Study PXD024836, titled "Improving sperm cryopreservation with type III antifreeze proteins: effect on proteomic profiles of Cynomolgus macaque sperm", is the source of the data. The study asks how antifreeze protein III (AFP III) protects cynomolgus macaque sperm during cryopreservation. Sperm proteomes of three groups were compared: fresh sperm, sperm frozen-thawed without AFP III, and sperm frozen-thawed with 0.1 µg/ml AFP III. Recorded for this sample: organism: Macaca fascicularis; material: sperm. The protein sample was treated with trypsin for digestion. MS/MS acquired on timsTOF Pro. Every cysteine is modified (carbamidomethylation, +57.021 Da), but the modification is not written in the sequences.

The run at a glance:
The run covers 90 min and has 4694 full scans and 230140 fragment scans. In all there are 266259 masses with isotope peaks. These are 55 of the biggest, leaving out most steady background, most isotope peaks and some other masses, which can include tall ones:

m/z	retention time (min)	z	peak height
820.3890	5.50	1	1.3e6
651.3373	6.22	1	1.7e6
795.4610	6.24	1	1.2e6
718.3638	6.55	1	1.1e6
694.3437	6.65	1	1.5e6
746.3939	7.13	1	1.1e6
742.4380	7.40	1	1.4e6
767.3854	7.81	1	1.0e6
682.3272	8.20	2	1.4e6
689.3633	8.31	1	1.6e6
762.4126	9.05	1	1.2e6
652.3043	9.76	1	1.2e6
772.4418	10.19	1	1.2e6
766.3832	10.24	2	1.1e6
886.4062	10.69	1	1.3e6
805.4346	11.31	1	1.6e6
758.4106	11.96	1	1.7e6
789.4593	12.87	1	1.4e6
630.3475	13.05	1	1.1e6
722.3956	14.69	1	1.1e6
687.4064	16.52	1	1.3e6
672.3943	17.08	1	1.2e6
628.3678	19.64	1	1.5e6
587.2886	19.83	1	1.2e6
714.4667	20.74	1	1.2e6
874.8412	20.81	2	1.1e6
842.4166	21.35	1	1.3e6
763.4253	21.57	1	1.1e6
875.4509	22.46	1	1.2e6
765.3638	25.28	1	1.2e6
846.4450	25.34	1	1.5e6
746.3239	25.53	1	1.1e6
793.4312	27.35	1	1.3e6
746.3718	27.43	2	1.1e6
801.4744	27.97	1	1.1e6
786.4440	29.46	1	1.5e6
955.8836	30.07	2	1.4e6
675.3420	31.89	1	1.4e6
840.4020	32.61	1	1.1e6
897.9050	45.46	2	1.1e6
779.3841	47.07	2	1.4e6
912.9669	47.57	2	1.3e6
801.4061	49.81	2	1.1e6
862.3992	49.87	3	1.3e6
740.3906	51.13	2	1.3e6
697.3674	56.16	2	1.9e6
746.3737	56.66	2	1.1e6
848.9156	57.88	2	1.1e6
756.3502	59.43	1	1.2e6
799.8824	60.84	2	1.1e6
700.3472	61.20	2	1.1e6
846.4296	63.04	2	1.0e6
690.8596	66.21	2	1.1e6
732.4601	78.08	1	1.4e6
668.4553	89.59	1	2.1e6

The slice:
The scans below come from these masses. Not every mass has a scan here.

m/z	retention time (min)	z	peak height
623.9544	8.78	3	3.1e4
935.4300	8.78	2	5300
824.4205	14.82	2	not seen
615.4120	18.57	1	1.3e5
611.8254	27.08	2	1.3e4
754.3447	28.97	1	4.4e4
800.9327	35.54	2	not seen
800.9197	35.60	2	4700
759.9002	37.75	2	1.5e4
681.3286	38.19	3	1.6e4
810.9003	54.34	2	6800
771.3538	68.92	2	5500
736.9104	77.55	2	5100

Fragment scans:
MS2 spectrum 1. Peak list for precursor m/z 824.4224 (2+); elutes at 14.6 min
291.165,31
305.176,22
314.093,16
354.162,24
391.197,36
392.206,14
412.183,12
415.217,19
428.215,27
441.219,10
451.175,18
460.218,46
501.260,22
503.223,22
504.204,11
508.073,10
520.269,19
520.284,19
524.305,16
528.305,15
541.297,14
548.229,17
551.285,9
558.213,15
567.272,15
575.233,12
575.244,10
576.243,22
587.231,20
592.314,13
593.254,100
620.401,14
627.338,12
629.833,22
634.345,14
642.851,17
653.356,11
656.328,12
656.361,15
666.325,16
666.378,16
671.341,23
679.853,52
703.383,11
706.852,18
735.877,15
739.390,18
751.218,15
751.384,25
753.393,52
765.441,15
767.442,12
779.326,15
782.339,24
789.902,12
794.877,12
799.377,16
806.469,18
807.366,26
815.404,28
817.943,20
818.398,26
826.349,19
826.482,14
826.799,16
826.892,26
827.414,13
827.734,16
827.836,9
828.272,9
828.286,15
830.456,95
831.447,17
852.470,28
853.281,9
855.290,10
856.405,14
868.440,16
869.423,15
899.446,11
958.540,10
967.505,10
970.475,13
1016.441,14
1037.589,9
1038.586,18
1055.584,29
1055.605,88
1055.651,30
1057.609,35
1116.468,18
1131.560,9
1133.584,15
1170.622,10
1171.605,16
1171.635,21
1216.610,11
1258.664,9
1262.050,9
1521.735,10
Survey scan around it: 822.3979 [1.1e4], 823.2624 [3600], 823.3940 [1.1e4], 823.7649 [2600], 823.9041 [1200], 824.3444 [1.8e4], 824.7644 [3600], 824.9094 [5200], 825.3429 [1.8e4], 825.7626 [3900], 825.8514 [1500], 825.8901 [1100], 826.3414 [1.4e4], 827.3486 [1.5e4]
Possible peptides:
  AAFTSDPKPTIEVSGK	0.99
Explained peaks:
ion	m/z
y3	291.165
b4	391.197
int. SDPK	428.215
b5-H2O	460.218
y5-H2O	501.260
y10 2+	528.305
b6-H2O	575.244
b6	593.254
int. PKPTIE	666.378
y13-NH3 2+	671.341
y13 2+	679.853
b15 2+	751.384
y14 2+	753.393
b8	818.398
y8	830.456
y9	958.540
y10-H2O	1037.589
y10-NH3	1038.586
y10	1055.605
y11	1170.622

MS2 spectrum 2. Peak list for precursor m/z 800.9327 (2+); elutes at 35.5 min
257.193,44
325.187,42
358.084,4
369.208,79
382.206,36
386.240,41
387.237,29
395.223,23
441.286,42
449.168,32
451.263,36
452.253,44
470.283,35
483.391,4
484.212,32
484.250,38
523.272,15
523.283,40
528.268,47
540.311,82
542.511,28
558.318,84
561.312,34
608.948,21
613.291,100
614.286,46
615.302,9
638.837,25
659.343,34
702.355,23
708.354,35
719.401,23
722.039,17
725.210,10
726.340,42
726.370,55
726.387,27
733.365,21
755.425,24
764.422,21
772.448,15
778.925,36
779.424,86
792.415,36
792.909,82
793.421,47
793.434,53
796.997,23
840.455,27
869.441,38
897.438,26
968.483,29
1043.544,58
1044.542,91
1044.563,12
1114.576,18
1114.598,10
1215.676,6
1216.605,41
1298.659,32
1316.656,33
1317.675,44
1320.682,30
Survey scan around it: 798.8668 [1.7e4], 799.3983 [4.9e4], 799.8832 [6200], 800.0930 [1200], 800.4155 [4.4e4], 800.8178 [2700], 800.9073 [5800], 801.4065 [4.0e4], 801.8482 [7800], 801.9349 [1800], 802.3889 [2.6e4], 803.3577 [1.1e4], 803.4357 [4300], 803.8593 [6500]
Possible peptides:
  K(carb)ITTAGFIIEAEHK	0.90
Explained peaks:
ion	m/z
a2	257.193
b3-NH3	369.208
b3	386.240
y4	484.250
b5-H2O	540.311
b5	558.318
y5	613.291
b12 2+	659.343
y6-H2O	708.354
y6	726.370
precursor-NH3 2+	792.415
y9	1043.544
y10	1114.598
y12-H2O	1298.659
y12	1316.656
b12	1317.675

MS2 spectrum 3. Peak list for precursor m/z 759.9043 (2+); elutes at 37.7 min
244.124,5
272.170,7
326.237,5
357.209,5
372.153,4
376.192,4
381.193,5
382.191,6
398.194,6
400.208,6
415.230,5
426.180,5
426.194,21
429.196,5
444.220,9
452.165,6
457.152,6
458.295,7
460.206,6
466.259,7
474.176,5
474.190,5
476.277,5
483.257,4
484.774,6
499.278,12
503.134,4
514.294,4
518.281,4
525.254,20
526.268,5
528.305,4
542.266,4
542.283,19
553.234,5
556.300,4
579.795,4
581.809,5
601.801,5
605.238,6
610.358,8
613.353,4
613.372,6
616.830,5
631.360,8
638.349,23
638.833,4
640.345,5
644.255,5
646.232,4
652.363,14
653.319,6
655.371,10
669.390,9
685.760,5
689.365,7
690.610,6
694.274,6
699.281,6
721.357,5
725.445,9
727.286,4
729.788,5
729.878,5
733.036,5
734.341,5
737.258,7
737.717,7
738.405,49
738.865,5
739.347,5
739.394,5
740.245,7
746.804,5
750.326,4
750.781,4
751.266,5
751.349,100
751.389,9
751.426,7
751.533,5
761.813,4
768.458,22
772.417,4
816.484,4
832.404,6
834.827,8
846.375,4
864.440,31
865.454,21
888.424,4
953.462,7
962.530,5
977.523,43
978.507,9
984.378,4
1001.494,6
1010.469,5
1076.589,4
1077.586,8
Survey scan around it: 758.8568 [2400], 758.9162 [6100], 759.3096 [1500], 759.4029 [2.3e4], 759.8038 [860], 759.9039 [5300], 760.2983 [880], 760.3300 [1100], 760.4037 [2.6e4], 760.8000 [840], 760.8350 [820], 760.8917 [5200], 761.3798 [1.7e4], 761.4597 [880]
Possible peptides:
  VGDK(carb)VLLPEYGGTK	0.40
  none of these	0.60
Explained peaks:
ion	m/z
a3	244.124
b4-NH3	426.194
a5	514.294
y5	525.254
b5	542.283
b6-NH3	638.349
b6	655.371
y7	751.349
precursor-NH3 2+	751.389
b7-NH3	751.426
b7	768.458
y8	864.440
y9	977.523
y10	1076.589

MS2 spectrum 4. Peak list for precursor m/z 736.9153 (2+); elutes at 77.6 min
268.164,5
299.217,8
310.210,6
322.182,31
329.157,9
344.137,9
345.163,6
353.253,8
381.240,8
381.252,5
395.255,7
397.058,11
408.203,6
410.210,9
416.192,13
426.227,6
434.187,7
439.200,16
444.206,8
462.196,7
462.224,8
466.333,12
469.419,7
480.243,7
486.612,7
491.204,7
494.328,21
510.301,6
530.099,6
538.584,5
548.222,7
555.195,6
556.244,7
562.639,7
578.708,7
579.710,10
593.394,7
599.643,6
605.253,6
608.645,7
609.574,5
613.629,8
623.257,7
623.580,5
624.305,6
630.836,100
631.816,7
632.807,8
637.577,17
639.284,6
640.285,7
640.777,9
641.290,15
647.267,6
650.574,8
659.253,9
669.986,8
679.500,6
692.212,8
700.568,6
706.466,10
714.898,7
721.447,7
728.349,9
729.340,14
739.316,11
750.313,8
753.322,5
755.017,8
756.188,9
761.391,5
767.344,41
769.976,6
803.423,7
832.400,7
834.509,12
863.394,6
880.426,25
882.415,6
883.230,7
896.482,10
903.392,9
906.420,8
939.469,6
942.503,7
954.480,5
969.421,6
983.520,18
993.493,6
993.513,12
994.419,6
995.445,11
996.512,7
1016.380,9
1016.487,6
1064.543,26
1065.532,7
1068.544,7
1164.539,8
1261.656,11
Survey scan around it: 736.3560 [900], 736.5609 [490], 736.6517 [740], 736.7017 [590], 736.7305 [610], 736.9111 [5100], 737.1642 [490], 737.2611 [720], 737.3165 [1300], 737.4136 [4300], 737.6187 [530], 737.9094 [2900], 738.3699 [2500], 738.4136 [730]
Possible peptides:
  VIPVALLQAMDFR	0.99
Explained peaks:
ion	m/z
int. PVA	268.164
b3	310.210
y2	322.182
int. PVALL	494.328
b6	593.394
y11 2+	630.836
y5	639.284
y6-NH3	750.313
y6	767.344
y7-NH3	863.394
y7	880.426
y8	993.513
y9	1064.543

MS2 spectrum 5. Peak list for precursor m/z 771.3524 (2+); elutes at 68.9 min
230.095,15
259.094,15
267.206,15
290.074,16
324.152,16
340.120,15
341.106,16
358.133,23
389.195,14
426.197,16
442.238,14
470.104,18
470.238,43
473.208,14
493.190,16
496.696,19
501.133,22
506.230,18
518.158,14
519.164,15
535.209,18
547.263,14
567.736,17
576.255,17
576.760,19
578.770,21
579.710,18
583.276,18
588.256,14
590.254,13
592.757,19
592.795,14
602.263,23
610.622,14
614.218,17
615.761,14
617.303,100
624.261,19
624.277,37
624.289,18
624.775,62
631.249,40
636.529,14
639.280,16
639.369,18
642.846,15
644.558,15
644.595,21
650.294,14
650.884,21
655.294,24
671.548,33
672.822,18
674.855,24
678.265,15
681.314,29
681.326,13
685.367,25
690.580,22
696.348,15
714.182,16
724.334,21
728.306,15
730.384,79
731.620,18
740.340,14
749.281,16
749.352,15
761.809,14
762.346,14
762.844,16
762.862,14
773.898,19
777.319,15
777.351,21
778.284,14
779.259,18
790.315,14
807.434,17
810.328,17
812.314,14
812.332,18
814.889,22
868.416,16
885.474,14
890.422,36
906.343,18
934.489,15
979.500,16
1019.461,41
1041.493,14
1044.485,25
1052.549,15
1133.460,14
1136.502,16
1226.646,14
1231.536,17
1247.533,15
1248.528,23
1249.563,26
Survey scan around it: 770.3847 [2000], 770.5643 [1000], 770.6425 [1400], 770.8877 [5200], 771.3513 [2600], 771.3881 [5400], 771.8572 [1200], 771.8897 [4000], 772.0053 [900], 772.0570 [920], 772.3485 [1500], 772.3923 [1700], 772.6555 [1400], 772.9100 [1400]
Possible peptides:
  LPCVFICENNLY	0.99
Explained peaks:
ion	m/z
b4	470.238
y4-NH3	506.230
b5	617.303
b6	730.384
precursor-H2O 2+	762.346
precursor-NH3 2+	762.844
y6	812.332
b7	890.422
b8	1019.461
b10	1247.533
b10 M+1	1248.528

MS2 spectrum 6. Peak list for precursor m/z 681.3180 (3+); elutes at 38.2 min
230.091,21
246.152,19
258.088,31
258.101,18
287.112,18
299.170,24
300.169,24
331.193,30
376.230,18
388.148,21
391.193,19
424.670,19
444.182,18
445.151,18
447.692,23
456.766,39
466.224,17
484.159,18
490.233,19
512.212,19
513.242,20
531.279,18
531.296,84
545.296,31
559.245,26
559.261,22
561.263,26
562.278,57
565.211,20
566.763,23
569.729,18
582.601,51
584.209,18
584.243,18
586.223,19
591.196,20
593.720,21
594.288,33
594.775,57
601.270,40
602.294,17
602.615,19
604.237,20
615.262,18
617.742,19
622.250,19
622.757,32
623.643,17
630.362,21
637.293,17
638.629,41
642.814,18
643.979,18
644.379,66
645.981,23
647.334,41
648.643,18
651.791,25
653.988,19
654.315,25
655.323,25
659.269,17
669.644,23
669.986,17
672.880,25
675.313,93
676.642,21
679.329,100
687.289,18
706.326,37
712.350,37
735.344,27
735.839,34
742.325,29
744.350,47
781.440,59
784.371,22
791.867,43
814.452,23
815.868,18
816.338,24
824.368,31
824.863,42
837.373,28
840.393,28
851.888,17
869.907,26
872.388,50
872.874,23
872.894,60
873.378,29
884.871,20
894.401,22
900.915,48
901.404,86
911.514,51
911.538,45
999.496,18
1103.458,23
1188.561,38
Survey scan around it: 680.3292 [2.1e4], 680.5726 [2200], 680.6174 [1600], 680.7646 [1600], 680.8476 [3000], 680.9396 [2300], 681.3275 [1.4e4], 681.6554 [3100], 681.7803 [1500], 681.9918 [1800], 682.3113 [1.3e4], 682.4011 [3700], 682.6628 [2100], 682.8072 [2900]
Possible peptides:
  QIGPCEGISM(ox)GDHLWVAR	0.99
Explained peaks:
ion	m/z
y2	246.152
b3	299.170
y4	531.296
y10-CH4SO 2+	562.278
y10 2+	594.288
y17 3+	638.629
y5	644.379
y12-CH4SO 2+	647.334
precursor-H2O 3+	675.313
y12 2+	679.329
y13-NH3 2+	735.344
y13-NH3 2+ M+1	735.839
b7	742.325
y6	781.440
b8-H2O	837.373
y15-CH4SO 2+	840.393
y15 2+	872.388
y15 2+ M+1	872.894
y16 2+	900.915

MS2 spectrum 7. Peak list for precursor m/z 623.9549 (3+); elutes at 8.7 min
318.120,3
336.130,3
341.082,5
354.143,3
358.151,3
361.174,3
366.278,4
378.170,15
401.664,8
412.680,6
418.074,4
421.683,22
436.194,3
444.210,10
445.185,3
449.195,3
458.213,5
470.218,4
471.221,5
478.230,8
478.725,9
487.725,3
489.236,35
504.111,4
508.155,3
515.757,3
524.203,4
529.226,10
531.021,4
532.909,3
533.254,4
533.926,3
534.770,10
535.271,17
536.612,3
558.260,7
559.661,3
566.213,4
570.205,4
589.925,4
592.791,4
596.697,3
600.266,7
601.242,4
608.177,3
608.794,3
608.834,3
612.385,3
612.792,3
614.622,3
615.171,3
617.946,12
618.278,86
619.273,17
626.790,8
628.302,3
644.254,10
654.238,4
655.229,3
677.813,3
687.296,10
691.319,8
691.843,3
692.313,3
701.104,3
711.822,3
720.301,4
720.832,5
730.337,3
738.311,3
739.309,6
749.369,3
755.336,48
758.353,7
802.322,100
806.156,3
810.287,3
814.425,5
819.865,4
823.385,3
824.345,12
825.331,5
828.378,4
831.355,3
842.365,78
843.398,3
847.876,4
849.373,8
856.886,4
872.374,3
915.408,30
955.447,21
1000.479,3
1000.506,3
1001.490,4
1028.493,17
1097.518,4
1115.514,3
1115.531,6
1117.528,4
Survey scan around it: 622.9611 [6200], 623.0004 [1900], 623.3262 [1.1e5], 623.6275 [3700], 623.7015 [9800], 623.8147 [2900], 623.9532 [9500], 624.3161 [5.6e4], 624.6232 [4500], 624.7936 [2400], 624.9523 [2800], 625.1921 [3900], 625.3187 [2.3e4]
Possible peptides:
  SADREQDLLSHEQEGR	0.99
Explained peaks:
ion	m/z
y3	361.174
y6 2+	378.170
b7 2+	401.664
y7-H2O 2+	412.680
y7 2+	421.683
b8-H2O 2+	449.195
b8 2+	458.213
y4-H2O	471.221
y8 2+	478.230
y4	489.236
int. HEQE	524.203
y9 2+	534.770
b10 2+	558.260
y5-H2O	600.266
y5-NH3	601.242
precursor-H2O 3+	617.946
y5	618.278
b11 2+	626.790
b6	687.296
b12 2+	691.319
y12-H2O 2+	711.822
y12 2+	720.832
y6-NH3	738.311
y6	755.336
b7	802.322
b14 2+	819.865
y7-H2O	824.345
y7-NH3	825.331
y7	842.365
y14-NH3 2+	847.876
b8	915.408
y8	955.447
b9	1028.493
b10-H2O	1097.518
b10	1115.531

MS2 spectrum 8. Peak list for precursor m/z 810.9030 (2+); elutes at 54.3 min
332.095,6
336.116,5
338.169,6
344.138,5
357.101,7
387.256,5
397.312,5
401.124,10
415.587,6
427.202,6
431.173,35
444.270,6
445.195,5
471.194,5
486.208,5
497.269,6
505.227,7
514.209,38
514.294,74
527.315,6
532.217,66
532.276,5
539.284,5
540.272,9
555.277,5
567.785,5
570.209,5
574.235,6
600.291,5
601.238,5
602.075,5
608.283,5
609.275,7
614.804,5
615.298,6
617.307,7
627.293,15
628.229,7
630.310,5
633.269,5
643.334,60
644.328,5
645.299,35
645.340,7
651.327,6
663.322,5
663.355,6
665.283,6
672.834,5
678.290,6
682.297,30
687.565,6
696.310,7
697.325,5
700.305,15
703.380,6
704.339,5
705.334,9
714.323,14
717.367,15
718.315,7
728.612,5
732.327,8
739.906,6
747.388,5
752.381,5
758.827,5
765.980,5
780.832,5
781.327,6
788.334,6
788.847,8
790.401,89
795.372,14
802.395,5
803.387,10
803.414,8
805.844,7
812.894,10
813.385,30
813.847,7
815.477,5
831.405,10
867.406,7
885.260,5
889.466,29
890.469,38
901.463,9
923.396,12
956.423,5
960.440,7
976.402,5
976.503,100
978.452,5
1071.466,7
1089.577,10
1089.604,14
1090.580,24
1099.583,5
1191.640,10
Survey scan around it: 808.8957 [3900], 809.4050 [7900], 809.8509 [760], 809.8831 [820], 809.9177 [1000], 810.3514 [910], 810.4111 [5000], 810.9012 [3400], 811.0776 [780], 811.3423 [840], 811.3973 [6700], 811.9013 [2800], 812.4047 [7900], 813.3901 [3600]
Possible peptides:
  LSDDTISVFEPIER	0.99
Explained peaks:
ion	m/z
b4	431.173
y4-NH3	497.269
b5-H2O	514.209
y4	514.294
b5	532.217
a6	617.307
b6-H2O	627.293
y5	643.334
y11-H2O 2+	644.328
b6	645.299
a7	704.339
b7-H2O	714.323
b7	732.327
y6	790.401
precursor-NH3 2+	802.395
b8-H2O	813.385
b8	831.405
y7	889.466
b9-H2O	960.440
y8	976.503
b9	978.452
y9	1089.604

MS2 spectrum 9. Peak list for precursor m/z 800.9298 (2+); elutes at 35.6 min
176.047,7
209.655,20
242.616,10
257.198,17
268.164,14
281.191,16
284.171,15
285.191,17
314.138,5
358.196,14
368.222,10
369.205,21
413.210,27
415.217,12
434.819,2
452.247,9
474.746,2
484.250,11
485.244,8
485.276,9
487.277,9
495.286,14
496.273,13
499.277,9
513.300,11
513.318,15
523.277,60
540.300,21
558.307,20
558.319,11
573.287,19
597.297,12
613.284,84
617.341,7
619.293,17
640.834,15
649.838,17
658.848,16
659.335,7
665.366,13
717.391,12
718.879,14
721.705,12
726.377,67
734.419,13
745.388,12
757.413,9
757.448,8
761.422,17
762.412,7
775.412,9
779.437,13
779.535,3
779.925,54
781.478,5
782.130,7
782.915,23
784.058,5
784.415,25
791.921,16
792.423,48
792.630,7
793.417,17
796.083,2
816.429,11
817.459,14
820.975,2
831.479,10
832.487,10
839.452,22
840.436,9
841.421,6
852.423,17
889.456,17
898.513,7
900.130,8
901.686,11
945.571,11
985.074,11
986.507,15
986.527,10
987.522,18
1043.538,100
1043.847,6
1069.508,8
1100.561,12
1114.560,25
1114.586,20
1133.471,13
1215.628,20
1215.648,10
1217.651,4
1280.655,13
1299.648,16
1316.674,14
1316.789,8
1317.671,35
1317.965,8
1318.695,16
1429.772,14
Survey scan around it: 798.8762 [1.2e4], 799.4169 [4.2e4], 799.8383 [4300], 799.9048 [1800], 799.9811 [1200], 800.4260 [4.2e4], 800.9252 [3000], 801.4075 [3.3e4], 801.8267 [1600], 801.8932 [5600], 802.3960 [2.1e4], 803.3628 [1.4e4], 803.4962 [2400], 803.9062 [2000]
Same precursor as scan 2 and at about the same time. Recurring here: scan 2's b5, y4, y5, y6, y9, y10 and y12.
Possible peptides:
  K(carb)ITTAGFIIEAEHK	0.85
  none of these	0.15
Explained peaks:
ion	m/z
a2	257.198
b2-NH3	268.164
y2	284.171
b2	285.191
y3	413.210
y4	484.250
b5	558.319
y5	613.284
y12-H2O 2+	649.838
y12 2+	658.848
b13-H2O 2+	718.879
y6	726.377
a7	734.419
b7-NH3	745.388
b7	762.412
precursor-H2O 2+	791.921
precursor-NH3 2+	792.423
y7	839.452
y8	986.527
y9	1043.538
y10	1114.586
y11	1215.628
y12-NH3	1299.648
y12	1316.674
y13	1429.772

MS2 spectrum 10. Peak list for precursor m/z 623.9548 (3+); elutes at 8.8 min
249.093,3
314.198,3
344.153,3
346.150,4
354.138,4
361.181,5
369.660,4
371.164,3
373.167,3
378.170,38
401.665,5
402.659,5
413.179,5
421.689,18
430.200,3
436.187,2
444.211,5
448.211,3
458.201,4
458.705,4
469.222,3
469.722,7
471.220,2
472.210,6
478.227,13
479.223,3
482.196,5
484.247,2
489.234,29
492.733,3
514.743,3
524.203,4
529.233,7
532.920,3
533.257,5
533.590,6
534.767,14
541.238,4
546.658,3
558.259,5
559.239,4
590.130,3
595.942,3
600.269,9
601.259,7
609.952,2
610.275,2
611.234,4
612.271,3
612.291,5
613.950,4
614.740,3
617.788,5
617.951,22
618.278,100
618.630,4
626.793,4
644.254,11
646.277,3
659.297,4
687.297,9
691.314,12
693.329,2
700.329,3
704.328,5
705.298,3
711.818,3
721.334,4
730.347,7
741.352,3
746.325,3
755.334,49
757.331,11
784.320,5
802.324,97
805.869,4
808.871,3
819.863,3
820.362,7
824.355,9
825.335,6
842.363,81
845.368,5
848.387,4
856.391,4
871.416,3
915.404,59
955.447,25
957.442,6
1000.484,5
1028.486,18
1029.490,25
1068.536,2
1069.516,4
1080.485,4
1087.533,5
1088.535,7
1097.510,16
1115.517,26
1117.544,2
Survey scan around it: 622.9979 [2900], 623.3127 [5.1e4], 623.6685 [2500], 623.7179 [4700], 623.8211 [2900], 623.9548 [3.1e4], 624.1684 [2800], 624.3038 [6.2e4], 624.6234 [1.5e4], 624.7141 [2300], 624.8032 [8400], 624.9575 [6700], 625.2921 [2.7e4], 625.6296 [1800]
The same precursor as scan 7 and at about the same time. The peaks in common include scan 7's y5, y6, y6 2+, y7, y7 2+, y8, y8 2+ and y9 2+.
Possible peptides:
  SADREQDLLSHEQEGR	0.99
Explained peaks:
ion	m/z
b6 2+	344.153
int. SHE	354.138
y3	361.181
y6-NH3 2+	369.660
y6 2+	378.170
b7 2+	401.665
y7 2+	421.689
b4	430.200
b8 2+	458.201
y8-H2O 2+	469.222
y4-H2O	471.220
y4-NH3	472.210
y8 2+	478.227
int. SHEQ	482.196
y4	489.234
b9 2+	514.743
int. HEQE	524.203
int. DREQ	529.233
y13 3+	532.920
y13 3+ M+1	533.257
y13 3+ M+2	533.590
y9 2+	534.767
b10 2+	558.259
b5	559.239
y5-H2O	600.269
b11-H2O 2+	617.788
precursor-H2O 3+	617.951
y5	618.278
b11 2+	626.793
b6	687.297
b12 2+	691.314
y12-H2O 2+	711.818
y6	755.334
b7-H2O	784.320
b7	802.324
b14 2+	819.863
y7-H2O	824.355
y7-NH3	825.335
y7	842.363
y14 2+	856.391
b8	915.404
y8	955.447
b9	1028.486
y9	1068.536
b10-H2O	1097.510
b10	1115.517

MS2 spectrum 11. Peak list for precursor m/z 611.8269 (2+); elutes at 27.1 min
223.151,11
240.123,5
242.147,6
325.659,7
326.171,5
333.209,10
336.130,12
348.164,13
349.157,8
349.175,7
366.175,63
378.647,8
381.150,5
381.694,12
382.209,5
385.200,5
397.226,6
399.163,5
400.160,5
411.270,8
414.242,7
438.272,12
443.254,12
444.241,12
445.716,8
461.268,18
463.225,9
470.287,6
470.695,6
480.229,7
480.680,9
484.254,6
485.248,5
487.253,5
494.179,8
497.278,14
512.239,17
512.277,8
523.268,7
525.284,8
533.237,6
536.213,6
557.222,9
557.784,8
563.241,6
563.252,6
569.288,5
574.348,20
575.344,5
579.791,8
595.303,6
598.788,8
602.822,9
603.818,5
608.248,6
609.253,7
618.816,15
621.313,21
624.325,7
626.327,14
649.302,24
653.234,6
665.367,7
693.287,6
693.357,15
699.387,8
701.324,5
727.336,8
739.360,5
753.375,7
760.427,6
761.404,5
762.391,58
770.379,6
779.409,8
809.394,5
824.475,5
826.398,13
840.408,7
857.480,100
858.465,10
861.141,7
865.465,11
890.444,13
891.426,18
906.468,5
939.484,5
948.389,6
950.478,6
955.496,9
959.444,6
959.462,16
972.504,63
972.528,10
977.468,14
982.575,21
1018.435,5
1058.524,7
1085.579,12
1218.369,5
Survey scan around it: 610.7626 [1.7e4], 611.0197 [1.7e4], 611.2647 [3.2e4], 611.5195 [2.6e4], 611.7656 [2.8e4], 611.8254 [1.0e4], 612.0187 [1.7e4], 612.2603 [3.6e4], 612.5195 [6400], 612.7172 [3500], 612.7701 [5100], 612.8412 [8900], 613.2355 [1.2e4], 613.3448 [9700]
Possible peptides:
  HLDPWLQSVK	0.99
Explained peaks:
ion	m/z
a2	223.151
int. LQ	242.147
y3	333.209
b3-H2O	348.164
b3	366.175
b6 2+	381.694
int. DPW	399.163
y4-H2O	443.254
y4-NH3	444.241
y4	461.268
b4	463.225
b8-H2O 2+	480.229
y5	574.348
precursor-H2O 2+	602.822
b5	649.302
y6	760.427
b6	762.391
y7	857.480
b7	890.444
b8-H2O	959.462
y8	972.504
b8	977.468
b9-H2O	1058.524
y9	1085.579

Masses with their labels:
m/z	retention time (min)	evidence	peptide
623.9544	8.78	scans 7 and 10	SADREQDLLSHEQEGR
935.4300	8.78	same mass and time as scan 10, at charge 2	SADREQDLLSHEQEGR
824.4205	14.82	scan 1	AAFTSDPKPTIEVSGK
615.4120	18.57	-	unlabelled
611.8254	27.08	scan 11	HLDPWLQSVK
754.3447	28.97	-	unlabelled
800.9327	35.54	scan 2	K(carb)ITTAGFIIEAEHK
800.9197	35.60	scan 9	K(carb)ITTAGFIIEAEHK
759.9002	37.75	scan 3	VGDK(carb)VLLPEYGGTK (only a guess)
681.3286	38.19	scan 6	QIGPCEGISM(ox)GDHLWVAR
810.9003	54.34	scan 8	LSDDTISVFEPIER
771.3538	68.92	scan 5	LPCVFICENNLY
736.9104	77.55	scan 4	VIPVALLQAMDFR